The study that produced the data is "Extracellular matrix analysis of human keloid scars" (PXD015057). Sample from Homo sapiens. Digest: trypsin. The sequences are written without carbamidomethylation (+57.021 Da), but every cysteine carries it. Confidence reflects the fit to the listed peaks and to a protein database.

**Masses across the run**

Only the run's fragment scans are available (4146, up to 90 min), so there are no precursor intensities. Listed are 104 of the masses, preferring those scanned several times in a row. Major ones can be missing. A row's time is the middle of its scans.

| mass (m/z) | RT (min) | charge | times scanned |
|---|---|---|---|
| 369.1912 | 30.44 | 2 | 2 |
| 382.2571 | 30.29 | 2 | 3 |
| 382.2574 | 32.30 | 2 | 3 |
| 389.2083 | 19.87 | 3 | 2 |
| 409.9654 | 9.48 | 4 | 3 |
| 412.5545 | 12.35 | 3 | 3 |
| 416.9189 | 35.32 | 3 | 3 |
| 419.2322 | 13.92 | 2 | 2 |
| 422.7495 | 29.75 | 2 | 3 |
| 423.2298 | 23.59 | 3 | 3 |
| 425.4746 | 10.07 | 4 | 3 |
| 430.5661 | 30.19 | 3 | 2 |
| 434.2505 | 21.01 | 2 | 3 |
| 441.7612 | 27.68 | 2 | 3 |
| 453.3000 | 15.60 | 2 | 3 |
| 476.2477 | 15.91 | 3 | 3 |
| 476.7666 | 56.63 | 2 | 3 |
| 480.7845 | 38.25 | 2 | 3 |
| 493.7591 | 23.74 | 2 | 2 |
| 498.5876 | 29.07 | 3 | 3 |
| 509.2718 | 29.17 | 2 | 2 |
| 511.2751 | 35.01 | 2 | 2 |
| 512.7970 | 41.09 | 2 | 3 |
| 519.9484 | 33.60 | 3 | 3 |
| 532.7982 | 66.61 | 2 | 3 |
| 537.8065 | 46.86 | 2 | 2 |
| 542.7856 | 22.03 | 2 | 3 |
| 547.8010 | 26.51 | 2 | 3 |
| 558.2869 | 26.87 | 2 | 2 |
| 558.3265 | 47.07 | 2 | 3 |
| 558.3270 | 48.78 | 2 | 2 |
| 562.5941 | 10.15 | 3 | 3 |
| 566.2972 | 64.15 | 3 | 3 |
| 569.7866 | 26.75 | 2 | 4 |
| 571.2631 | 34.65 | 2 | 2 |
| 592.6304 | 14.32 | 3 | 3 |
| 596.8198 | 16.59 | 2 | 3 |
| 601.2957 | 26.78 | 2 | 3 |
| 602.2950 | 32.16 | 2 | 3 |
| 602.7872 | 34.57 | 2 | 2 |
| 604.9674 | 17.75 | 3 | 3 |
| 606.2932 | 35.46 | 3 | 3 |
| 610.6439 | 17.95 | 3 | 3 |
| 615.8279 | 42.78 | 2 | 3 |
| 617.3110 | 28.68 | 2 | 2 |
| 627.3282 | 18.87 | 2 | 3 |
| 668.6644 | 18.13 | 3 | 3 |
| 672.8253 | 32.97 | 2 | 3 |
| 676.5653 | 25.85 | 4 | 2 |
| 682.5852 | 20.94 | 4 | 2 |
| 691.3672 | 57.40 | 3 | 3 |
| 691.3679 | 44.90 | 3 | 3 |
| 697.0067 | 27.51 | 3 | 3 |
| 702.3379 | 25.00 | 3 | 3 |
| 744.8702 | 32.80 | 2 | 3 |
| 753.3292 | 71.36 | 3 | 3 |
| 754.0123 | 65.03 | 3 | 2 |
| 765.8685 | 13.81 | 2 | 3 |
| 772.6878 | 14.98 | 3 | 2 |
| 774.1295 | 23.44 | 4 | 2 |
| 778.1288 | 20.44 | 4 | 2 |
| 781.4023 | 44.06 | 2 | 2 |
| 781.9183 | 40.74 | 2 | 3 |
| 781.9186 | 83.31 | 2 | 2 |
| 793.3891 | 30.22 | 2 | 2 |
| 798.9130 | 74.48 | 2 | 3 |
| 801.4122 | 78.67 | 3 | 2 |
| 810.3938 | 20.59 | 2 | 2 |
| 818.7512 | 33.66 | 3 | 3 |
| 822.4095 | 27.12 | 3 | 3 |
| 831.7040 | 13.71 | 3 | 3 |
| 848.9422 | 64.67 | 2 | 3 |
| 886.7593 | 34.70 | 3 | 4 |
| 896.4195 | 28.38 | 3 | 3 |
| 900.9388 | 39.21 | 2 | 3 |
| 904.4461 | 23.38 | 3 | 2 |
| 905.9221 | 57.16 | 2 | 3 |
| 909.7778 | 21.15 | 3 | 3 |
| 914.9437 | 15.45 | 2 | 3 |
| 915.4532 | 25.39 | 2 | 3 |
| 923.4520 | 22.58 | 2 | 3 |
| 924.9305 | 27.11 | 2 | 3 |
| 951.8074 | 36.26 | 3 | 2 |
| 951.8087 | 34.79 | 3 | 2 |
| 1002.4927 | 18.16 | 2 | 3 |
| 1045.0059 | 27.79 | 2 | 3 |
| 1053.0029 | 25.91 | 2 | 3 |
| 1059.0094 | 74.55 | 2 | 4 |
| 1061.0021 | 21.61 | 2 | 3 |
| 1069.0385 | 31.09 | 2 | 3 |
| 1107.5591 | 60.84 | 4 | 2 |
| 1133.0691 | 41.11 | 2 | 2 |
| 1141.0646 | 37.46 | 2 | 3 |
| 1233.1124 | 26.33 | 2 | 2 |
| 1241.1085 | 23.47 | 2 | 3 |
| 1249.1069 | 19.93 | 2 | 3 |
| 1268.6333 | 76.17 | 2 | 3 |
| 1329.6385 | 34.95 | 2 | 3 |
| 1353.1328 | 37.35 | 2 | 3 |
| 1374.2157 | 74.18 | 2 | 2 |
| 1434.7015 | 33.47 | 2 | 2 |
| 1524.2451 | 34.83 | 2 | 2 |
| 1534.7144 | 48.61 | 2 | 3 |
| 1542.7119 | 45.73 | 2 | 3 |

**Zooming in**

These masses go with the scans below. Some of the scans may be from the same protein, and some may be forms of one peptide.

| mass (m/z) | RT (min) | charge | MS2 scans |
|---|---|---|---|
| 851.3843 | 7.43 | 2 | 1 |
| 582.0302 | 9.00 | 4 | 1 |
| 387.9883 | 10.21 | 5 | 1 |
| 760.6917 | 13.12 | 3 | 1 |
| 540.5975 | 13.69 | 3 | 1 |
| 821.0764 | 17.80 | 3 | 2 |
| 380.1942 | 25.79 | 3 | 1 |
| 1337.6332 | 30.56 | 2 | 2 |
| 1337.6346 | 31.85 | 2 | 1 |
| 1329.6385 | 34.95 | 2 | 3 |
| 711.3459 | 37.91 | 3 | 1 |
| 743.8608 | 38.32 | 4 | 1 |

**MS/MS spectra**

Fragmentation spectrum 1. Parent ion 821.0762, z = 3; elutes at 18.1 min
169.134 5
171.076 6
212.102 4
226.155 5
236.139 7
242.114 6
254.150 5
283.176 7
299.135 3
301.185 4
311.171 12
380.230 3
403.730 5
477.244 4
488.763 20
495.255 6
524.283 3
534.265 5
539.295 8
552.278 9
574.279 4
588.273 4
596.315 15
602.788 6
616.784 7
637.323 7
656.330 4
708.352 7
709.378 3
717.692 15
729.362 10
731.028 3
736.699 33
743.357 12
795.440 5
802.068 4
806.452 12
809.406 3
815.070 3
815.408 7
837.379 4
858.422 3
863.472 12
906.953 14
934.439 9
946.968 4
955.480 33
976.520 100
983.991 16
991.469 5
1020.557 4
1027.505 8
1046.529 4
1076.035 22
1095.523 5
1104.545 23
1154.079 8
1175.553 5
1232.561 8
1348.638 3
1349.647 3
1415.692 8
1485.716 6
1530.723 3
Sequence: GPVGPSGPPGKDGTSGHP[Oxidation]GPIGPP[Oxidation]GPR (0.65)
Source protein: Collagen alpha-1(III) chain (COL3A1, P02461), if the peptide is right
What each peak is:
539.295	y_5
596.315	y_6
806.452	y_8
403.730	y_8^2
863.472	y_9
976.520	y_10
488.763	y_10^2
1415.692	y_15
708.352	y_15^2
1530.723	y_16
858.422	y_18^2
906.953	y_19^2
955.480	y_20^2
983.991	y_21^2
1027.505	y_22^2
1076.035	y_23^2
1104.545	y_24^2
736.699	y_24^3
1154.079	y_25^2
802.068	y_26^3
254.150	b_3
311.171	b_4
495.255	b_6
552.278	b_7
1046.529	b_12
1348.638	b_16
1485.716	b_17
743.357	b_17^2
1095.523	b_25^2
946.968	y_20-NH3^2
236.139	b_3-H2O
477.244	b_6-H2O
534.265	b_7-H2O
226.155	a_3
283.176	a_4
524.283	a_7
815.070	parent-H2O^3
815.408	parent-NH3^3
171.076	P[Oxidation]G internal
242.114	GPS internal
299.135	GPSG internal
380.230	PPGK internal
1349.647	b_16 iso1

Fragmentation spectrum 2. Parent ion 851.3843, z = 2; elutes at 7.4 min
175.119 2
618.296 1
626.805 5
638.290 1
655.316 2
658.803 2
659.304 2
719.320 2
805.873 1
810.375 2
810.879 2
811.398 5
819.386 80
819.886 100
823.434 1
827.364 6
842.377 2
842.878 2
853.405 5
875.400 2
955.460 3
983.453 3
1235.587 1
Sequence: GAAGEP[Oxidation]GRDGVP[Oxidation]GGP[Oxidation]GM[Oxidation]R (0.35)
Source protein: Collagen alpha-1(III) chain (COL3A1, P02461), if the peptide is right
What each peak is:
175.119	y_1
719.320	y_7
875.400	y_9
658.803	y_13^2
827.364	b_9
983.453	b_11
655.316	y_7-CH4SO
626.805	y_13-CH4SO^2
955.460	a_11
819.386	parent-CH4SO^2
842.377	parent-H2O^2
842.878	parent-NH3^2
659.304	y_13^2 iso1
819.886	parent-CH4SO^2 iso1

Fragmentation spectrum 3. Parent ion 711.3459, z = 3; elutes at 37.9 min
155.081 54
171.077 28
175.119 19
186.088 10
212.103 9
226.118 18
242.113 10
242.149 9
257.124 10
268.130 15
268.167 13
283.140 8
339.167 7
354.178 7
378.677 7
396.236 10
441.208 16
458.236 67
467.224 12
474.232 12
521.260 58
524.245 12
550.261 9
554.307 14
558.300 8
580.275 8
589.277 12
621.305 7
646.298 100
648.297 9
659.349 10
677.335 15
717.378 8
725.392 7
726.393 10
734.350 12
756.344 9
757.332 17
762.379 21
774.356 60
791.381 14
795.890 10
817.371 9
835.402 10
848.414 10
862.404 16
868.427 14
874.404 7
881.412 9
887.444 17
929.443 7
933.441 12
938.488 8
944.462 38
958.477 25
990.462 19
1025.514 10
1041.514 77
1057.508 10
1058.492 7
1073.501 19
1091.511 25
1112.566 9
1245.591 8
Sequence: GAAGPP[Oxidation]GPP[Oxidation]GAAGTPGLQGMPGER (0.80)
Source protein: Collagen alpha-1(III) chain (COL3A1, P02461), if the peptide is right
What each peak is:
175.119	y_1
458.236	y_4
589.277	y_5
646.298	y_6
774.356	y_7
887.444	y_8
944.462	y_9
1041.514	y_10
521.260	y_10^2
257.124	b_4
354.178	b_5
467.224	b_6
524.245	b_7
621.305	b_8
734.350	b_9
862.404	b_11
933.441	b_12
990.462	b_13
1091.511	b_14
1245.591	b_16
441.208	y_4-NH3
756.344	y_7-H2O
757.332	y_7-NH3
378.677	y_7-H2O^2
795.890	y_17-H2O^2
881.412	y_19-NH3^2
929.443	y_20-H2O^2
1073.501	b_14-H2O
155.081	GP internal
171.077	P[Oxidation]G internal
186.088	QG internal
226.118	AGP internal
242.113	P[Oxidation]GA internal
242.149	LQ internal
268.130	GPP[Oxidation] internal
268.167	PGL internal
339.167	AGPP[Oxidation] internal

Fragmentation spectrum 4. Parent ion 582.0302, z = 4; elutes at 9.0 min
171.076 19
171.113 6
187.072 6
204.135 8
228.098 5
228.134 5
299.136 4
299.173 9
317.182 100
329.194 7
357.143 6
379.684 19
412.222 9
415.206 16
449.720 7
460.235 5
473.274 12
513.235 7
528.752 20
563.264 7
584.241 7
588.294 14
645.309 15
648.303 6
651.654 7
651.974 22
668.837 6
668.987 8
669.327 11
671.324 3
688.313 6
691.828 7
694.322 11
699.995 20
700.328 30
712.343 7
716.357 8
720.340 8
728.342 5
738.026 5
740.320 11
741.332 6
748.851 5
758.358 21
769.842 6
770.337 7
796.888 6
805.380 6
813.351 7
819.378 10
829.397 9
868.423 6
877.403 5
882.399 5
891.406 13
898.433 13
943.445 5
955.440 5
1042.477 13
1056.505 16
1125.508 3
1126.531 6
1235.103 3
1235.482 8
Sequence: GGLGSP[Oxidation]GP[Oxidation]KGDKGEP[Oxidation]GGP[Oxidation]GADGVP[Oxidation]GK (0.35)
Source protein: Collagen alpha-1(III) chain (COL3A1, P02461), if the peptide is right
What each peak is:
204.135	y_2
317.182	y_3
473.274	y_5
588.294	y_6
716.357	y_8
829.397	y_9
415.206	y_9^2
943.445	y_11
1056.505	y_12
528.752	y_12^2
651.974	y_21^3
699.995	y_23^3
228.134	b_3
955.440	b_11
691.828	b_15^2
720.340	b_16^2
748.851	b_17^2
805.380	b_18^2
299.173	y_3-H2O
868.423	y_10-H2O
171.076	P[Oxidation]G internal
171.113	GL internal
187.072	GE internal
228.098	P[Oxidation]GG internal
299.136	GP[Oxidation]GA internal
357.143	GEP[Oxidation]G internal
412.222	P[Oxidation]GP[Oxidation]K internal
700.328	y_23^3 iso1

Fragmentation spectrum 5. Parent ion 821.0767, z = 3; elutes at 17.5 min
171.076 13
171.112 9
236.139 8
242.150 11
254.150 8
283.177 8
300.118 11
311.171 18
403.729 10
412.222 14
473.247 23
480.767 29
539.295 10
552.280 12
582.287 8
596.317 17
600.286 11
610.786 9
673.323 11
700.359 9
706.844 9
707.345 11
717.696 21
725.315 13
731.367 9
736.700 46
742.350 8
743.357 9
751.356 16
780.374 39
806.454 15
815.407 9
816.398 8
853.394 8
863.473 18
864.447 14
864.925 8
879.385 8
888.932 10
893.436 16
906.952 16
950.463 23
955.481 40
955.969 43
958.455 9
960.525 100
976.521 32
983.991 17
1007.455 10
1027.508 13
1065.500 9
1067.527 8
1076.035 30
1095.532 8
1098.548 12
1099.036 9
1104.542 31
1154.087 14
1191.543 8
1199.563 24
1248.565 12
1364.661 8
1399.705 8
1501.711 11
Sequence: GPVGPSGPP[Oxidation]GKDGTSGHPGPIGPP[Oxidation]GPR (0.65)
Source protein: Collagen alpha-1(III) chain (COL3A1, P02461), if the peptide is right
What each peak is:
539.295	y_5
596.317	y_6
806.454	y_8
403.729	y_8^2
863.473	y_9
960.525	y_10
480.767	y_10^2
1399.705	y_15
700.359	y_15^2
906.952	y_19^2
955.481	y_20^2
983.991	y_21^2
1027.508	y_22^2
1076.035	y_23^2
1104.542	y_24^2
736.700	y_24^3
1154.087	y_25^2
254.150	b_3
311.171	b_4
552.280	b_7
1364.661	b_16
1501.711	b_17
751.356	b_17^2
1095.532	b_25^2
1067.527	y_23-NH3^2
236.139	b_3-H2O
742.350	b_17-H2O^2
283.177	a_4
815.407	parent-NH3^3
171.076	P[Oxidation]G internal
171.112	IG internal

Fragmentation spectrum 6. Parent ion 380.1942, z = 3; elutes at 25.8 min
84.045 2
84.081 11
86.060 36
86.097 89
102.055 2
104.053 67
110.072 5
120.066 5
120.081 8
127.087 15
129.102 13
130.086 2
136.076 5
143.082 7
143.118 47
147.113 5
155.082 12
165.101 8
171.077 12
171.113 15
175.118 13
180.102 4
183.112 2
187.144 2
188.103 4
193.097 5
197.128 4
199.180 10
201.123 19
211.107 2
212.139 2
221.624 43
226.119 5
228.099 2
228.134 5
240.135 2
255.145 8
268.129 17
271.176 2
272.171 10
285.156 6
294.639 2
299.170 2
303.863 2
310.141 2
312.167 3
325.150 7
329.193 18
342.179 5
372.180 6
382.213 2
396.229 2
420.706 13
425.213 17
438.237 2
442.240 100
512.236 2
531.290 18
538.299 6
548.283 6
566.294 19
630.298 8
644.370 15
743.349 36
Sequence: GLAGPP[Oxidation]GMP[Oxidation]GPR (0.85)
Source protein: Collagen alpha-1(III) chain (COL3A1, P02461)
What each peak is:
175.118	y_1
272.171	y_2
329.193	y_3
165.101	y_3^2
442.240	y_4
221.624	y_4^2
630.298	y_6
743.349	y_7
372.180	y_7^2
420.706	y_8^2
171.113	b_2
299.170	b_4
396.229	b_5
566.294	b_7
255.145	y_2-NH3
312.167	y_3-NH3
425.213	y_4-NH3
548.283	b_7-H2O
143.118	a_2
271.176	a_4
538.299	a_7
127.087	GP-CO internal
143.082	P[Oxidation]G-CO internal
155.082	GP internal
171.077	P[Oxidation]G internal
183.112	PP[Oxidation]-CO internal
211.107	PP[Oxidation] internal
226.119	AGP internal
268.129	GPP[Oxidation] internal
325.150	GPP[Oxidation]G internal
86.097	L/I immonium
104.053	M immonium

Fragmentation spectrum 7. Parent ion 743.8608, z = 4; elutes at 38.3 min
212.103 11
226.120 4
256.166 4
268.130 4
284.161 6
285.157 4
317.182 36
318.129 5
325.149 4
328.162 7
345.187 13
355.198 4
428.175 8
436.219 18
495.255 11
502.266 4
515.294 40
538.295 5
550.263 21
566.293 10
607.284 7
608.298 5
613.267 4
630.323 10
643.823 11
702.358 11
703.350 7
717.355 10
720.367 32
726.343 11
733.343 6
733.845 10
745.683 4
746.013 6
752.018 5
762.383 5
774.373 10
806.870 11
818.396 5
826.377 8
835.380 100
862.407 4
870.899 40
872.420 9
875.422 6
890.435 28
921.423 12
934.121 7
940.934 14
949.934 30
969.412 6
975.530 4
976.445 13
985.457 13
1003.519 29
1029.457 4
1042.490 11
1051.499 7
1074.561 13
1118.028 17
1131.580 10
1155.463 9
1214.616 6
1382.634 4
Sequence: GPP[Oxidation]GPQGLP[Oxidation]GLAGTAGEP[Oxidation]GRDGNPGSDGLP[Oxidation]GR (0.65)
Source protein: Collagen alpha-1(III) chain (COL3A1, P02461), if the peptide is right
What each peak is:
345.187	y_3
515.294	y_5
630.323	y_6
717.355	y_7
774.373	y_8
436.219	y_9^2
1042.490	y_11
806.870	y_16^2
835.380	y_17^2
870.899	y_18^2
921.423	y_19^2
949.934	y_20^2
268.130	b_3
325.149	b_4
550.263	b_6
607.284	b_7
720.367	b_8
890.435	b_10
1003.519	b_11
1074.561	b_12
1131.580	b_13
1051.499	b_23^2
328.162	y_3-NH3
733.343	y_15-H2O^2
733.845	y_15-NH3^2
826.377	y_17-H2O^2
940.934	y_20-H2O^2
976.445	y_21-H2O^2
1118.028	y_24-H2O^2
702.358	b_8-H2O
703.350	b_8-NH3
872.420	b_10-H2O
1214.616	b_14-H2O
975.530	a_11
212.103	NP internal
226.120	PQ internal
284.161	GLP[Oxidation] internal
355.198	P[Oxidation]GLA internal
566.293	P[Oxidation]GPQGL internal
613.267	P[Oxidation]GRDGN internal

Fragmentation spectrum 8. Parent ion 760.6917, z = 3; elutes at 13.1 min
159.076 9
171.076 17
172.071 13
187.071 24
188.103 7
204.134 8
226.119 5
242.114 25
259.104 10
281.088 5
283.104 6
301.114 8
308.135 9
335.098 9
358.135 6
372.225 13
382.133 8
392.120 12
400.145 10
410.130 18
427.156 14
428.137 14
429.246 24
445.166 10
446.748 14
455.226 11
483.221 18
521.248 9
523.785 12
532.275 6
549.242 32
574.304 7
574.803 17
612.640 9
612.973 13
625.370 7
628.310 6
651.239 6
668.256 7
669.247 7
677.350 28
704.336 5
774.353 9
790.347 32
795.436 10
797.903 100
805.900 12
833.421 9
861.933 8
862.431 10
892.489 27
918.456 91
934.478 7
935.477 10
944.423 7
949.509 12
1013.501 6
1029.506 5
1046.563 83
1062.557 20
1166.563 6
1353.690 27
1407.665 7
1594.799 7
Sequence: GENGSP[Oxidation]GAP[Oxidation]GAP[Oxidation]GHPGPP[Oxidation]GPVGPAGK (0.70)
Source protein: Collagen alpha-1(III) chain (COL3A1, P02461), if the peptide is right
What each peak is:
204.134	y_2
372.225	y_4
429.246	y_5
625.370	y_7
795.436	y_9
892.489	y_10
446.748	y_10^2
949.509	y_11
1046.563	y_12
523.785	y_12^2
1353.690	y_15
677.350	y_15^2
1594.799	y_18
797.903	y_18^2
833.421	y_19^2
861.933	y_20^2
918.456	y_21^2
187.071	b_2
301.114	b_3
358.135	b_4
445.166	b_5
283.104	b_3-H2O
427.156	b_5-H2O
428.137	b_5-NH3
669.247	b_8-NH3
159.076	a_2
171.076	P[Oxidation]G internal
172.071	NG internal
226.119	GPA internal
242.114	P[Oxidation]GA internal
259.104	NGS internal
308.135	P[Oxidation]GH internal
483.221	P[Oxidation]GAP[Oxidation]GA internal
549.242	P[Oxidation]GAP[Oxidation]GH internal
862.431	y_20^2 iso1

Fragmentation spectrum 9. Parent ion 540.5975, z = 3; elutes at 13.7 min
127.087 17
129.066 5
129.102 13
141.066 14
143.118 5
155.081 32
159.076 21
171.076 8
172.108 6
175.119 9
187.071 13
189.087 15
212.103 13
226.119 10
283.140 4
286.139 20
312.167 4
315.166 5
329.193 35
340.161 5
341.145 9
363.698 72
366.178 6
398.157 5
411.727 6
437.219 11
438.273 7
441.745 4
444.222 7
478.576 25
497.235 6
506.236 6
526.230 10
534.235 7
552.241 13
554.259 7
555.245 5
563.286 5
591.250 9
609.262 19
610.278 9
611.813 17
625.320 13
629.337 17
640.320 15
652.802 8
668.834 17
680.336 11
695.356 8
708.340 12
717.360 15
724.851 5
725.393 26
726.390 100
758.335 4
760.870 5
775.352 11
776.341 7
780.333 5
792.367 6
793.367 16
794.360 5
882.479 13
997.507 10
Sequence: GEPGGPGADGVPGKDGPR (0.99)
Source protein: Collagen alpha-1(III) chain (COL3A1, P02461)
What each peak is:
175.119	y_1
329.193	y_3
444.222	y_4
629.337	y_6
726.390	y_7
363.698	y_7^2
882.479	y_9
441.745	y_9^2
997.507	y_10
563.286	y_12^2
611.813	y_13^2
640.320	y_14^2
668.834	y_15^2
717.360	y_16^2
478.576	y_16^3
187.071	b_2
341.145	b_4
552.241	b_7
312.167	y_3-NH3
534.235	b_7-H2O
159.076	a_2
127.087	PG-CO internal
129.066	GA internal
155.081	PG internal
212.103	PGG internal
226.119	PGA internal
283.140	GPGA internal
366.178	PGGPG internal
497.235	PGADGV internal

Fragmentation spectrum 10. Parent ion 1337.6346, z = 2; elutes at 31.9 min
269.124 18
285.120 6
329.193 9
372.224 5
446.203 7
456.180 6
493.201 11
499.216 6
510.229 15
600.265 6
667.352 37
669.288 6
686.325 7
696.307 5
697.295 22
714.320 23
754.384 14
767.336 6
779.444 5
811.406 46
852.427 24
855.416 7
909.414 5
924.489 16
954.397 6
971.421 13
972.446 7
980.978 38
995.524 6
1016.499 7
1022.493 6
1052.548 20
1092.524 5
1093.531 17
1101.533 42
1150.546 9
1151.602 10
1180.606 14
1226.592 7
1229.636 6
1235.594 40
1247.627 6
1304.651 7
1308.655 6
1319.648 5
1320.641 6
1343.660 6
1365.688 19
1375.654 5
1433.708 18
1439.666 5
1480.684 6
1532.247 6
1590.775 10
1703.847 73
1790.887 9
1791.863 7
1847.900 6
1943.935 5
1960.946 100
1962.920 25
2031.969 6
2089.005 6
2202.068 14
Sequence: GFPGNP[Oxidation]GAP[Oxidation]GSP[Oxidation]GPAGQQGAIGSP[Oxidation]GPAGPR (0.65)
Source protein: Collagen alpha-1(III) chain (COL3A1, P02461), if the peptide is right
What each peak is:
329.193	y_3
667.352	y_7
754.384	y_8
811.406	y_9
924.489	y_10
995.524	y_11
1052.548	y_12
1180.606	y_13
1308.655	y_14
1365.688	y_15
1703.847	y_19
852.427	y_19^2
1790.887	y_20
1847.900	y_21
1960.946	y_22
980.978	y_22^2
2031.969	y_23
1016.499	y_23^2
2089.005	y_24
2202.068	y_25
1101.533	y_25^2
1235.594	y_28^2
714.320	b_8
971.421	b_11
1943.935	y_22-NH3
1092.524	y_25-H2O^2
1226.592	y_28-H2O^2
696.307	b_8-H2O
697.295	b_8-NH3
954.397	b_11-NH3
686.325	a_8
269.124	PGN internal
285.120	GNP[Oxidation] internal
499.216	P[Oxidation]GAP[Oxidation]GS internal
510.229	PGNP[Oxidation]GA internal

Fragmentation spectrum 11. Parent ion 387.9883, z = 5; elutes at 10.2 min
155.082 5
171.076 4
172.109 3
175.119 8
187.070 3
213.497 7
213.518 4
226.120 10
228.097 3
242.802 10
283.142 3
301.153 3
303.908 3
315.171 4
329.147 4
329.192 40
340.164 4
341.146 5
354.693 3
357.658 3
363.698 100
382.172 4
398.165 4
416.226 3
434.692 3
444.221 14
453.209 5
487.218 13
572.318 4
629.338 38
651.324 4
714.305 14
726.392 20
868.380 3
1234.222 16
Against scan 9, this peptide measures about 316.13 Da heavier. The peaks in common include scan 9's y_1, y_3, y_4, y_6, y_7 and y_7^2. Shifted by that mass: scan 9's b_7 to 868.380 (b_10 here).
Sequence: GDKGEP[Oxidation]GGPGADGVPGKDGPR (0.70)
Source protein: Collagen alpha-1(III) chain (COL3A1, P02461), if the peptide is right
What each peak is:
175.119	y_1
329.192	y_3
444.221	y_4
572.318	y_5
629.338	y_6
315.171	y_6^2
726.392	y_7
363.698	y_7^2
242.802	y_7^3
301.153	b_3
487.218	b_5
329.147	b_7^2
714.305	b_8
357.658	b_8^2
868.380	b_10
434.692	b_10^2
354.693	y_7-H2O^2
283.142	b_3-H2O
340.164	b_4-H2O
341.146	b_4-NH3
171.076	b_4-NH3^2
155.082	GP internal
187.070	GE internal
226.120	PGA internal
228.097	P[Oxidation]GG internal
382.172	P[Oxidation]GGPG internal
398.165	PGADG internal
453.209	P[Oxidation]GGPGA internal

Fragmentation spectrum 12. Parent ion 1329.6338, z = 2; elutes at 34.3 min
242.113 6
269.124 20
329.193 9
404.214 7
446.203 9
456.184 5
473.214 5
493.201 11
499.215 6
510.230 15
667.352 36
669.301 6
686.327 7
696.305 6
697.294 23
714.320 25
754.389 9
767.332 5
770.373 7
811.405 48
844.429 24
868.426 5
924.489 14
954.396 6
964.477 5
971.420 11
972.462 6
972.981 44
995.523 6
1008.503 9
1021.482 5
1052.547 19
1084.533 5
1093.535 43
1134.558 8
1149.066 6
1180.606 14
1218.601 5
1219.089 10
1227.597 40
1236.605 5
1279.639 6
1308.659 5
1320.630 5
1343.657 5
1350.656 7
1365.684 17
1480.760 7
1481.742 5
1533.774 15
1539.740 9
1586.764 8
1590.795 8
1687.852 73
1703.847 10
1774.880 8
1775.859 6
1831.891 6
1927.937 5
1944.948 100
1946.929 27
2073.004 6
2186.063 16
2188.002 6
Sequence: GFPGNP[Oxidation]GAP[Oxidation]GSPGPAGQQGAIGSP[Oxidation]GPAGPR (0.70)
Source protein: Collagen alpha-1(III) chain (COL3A1, P02461), if the peptide is right
What each peak is:
329.193	y_3
667.352	y_7
754.389	y_8
811.405	y_9
924.489	y_10
995.523	y_11
1052.547	y_12
1180.606	y_13
1308.659	y_14
1365.684	y_15
1533.774	y_17
1590.795	y_18
1687.852	y_19
844.429	y_19^2
1774.880	y_20
1831.891	y_21
1944.948	y_22
972.981	y_22^2
1008.503	y_23^2
2073.004	y_24
2186.063	y_25
1093.535	y_25^2
1227.597	y_28^2
473.214	b_5
714.320	b_8
971.420	b_11
1927.937	y_22-NH3
1084.533	y_25-H2O^2
456.184	b_5-NH3
696.305	b_8-H2O
697.294	b_8-NH3
954.396	b_11-NH3
686.327	a_8
1320.630	parent-H2O^2
242.113	P[Oxidation]GA internal
269.124	PGN internal
499.215	P[Oxidation]GAP[Oxidation]GS internal
510.230	PGNP[Oxidation]GA internal

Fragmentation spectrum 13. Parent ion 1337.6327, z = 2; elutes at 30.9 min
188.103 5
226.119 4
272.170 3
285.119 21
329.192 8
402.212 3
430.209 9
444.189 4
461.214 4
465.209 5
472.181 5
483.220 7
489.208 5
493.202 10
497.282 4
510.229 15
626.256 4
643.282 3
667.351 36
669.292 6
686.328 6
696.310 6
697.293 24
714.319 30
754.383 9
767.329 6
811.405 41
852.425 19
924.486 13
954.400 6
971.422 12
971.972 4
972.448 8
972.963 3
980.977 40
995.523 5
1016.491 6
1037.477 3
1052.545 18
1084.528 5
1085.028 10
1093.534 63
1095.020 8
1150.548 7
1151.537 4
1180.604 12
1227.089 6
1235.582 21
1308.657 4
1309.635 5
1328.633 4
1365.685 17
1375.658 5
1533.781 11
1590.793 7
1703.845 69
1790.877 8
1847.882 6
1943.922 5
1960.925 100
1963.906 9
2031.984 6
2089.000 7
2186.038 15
Sequence: GFP[Oxidation]GNPGAP[Oxidation]GSP[Oxidation]GPAGQQGAIGSP[Oxidation]GPAGPR (0.70)
Source protein: Collagen alpha-1(III) chain (COL3A1, P02461), if the peptide is right
What each peak is:
272.170	y_2
329.192	y_3
497.282	y_5
667.351	y_7
754.383	y_8
811.405	y_9
924.486	y_10
995.523	y_11
1052.545	y_12
1180.604	y_13
1308.657	y_14
1365.685	y_15
1533.781	y_17
1590.793	y_18
1703.845	y_19
852.425	y_19^2
1790.877	y_20
1847.882	y_21
1960.925	y_22
980.977	y_22^2
2031.984	y_23
1016.491	y_23^2
2089.000	y_24
2186.038	y_25
1093.534	y_25^2
1150.548	y_26^2
1235.582	y_28^2
489.208	b_5
643.282	b_7
714.319	b_8
971.422	b_11
1943.922	y_22-NH3
971.972	y_22-H2O^2
1084.528	y_25-H2O^2
472.181	b_5-NH3
626.256	b_7-NH3
696.310	b_8-H2O
697.293	b_8-NH3
954.400	b_11-NH3
461.214	a_5
686.328	a_8
1328.633	parent-H2O^2
226.119	PGA internal
285.119	P[Oxidation]GN internal
483.220	PGAP[Oxidation]GS internal
510.229	P[Oxidation]GNPGA internal
1085.028	y_25-H2O^2 iso1

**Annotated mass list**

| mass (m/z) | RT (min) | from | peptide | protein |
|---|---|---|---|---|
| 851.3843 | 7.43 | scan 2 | GAAGEP[Oxidation]GRDGVP[Oxidation]GGP[Oxidation]GM[Oxidation]R (only a guess) | COL3A1, if the peptide is right |
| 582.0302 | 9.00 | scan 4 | GGLGSP[Oxidation]GP[Oxidation]KGDKGEP[Oxidation]GGP[Oxidation]GADGVP[Oxidation]GK (only a guess) | COL3A1, if the peptide is right |
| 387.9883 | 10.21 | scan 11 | GDKGEP[Oxidation]GGPGADGVPGKDGPR (uncertain) | COL3A1, if the peptide is right |
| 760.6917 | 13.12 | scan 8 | GENGSP[Oxidation]GAP[Oxidation]GAP[Oxidation]GHPGPP[Oxidation]GPVGPAGK (uncertain) | COL3A1, if the peptide is right |
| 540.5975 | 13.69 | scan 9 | GEPGGPGADGVPGKDGPR | COL3A1 |
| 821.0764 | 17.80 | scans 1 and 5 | GPVGPSGPP[Oxidation]GKDGTSGHPGPIGPP[Oxidation]GPR (uncertain) | COL3A1, if the peptide is right |
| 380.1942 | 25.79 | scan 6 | GLAGPP[Oxidation]GMP[Oxidation]GPR | COL3A1 |
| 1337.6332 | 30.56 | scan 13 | GFP[Oxidation]GNPGAP[Oxidation]GSP[Oxidation]GPAGQQGAIGSP[Oxidation]GPAGPR (uncertain) | COL3A1, if the peptide is right |
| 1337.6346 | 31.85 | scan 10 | GFPGNP[Oxidation]GAP[Oxidation]GSP[Oxidation]GPAGQQGAIGSP[Oxidation]GPAGPR (uncertain) | COL3A1, if the peptide is right |
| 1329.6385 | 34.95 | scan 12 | GFPGNP[Oxidation]GAP[Oxidation]GSPGPAGQQGAIGSP[Oxidation]GPAGPR (uncertain) | COL3A1, if the peptide is right |
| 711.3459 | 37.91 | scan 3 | GAAGPP[Oxidation]GPP[Oxidation]GAAGTPGLQGMPGER (uncertain) | COL3A1, if the peptide is right |
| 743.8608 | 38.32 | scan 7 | GPP[Oxidation]GPQGLP[Oxidation]GLAGTAGEP[Oxidation]GRDGNPGSDGLP[Oxidation]GR (uncertain) | COL3A1, if the peptide is right |

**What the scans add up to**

- Scans 6 and 9: 2 peptides of Collagen alpha-1(III) chain (COL3A1, P02461). These scans cover residues 744-761 and 957-968 of its 1466 residues. Scans 1, 2, 3, 4, 5, 7, 8, 10, 11, 12 and 13 may belong here too.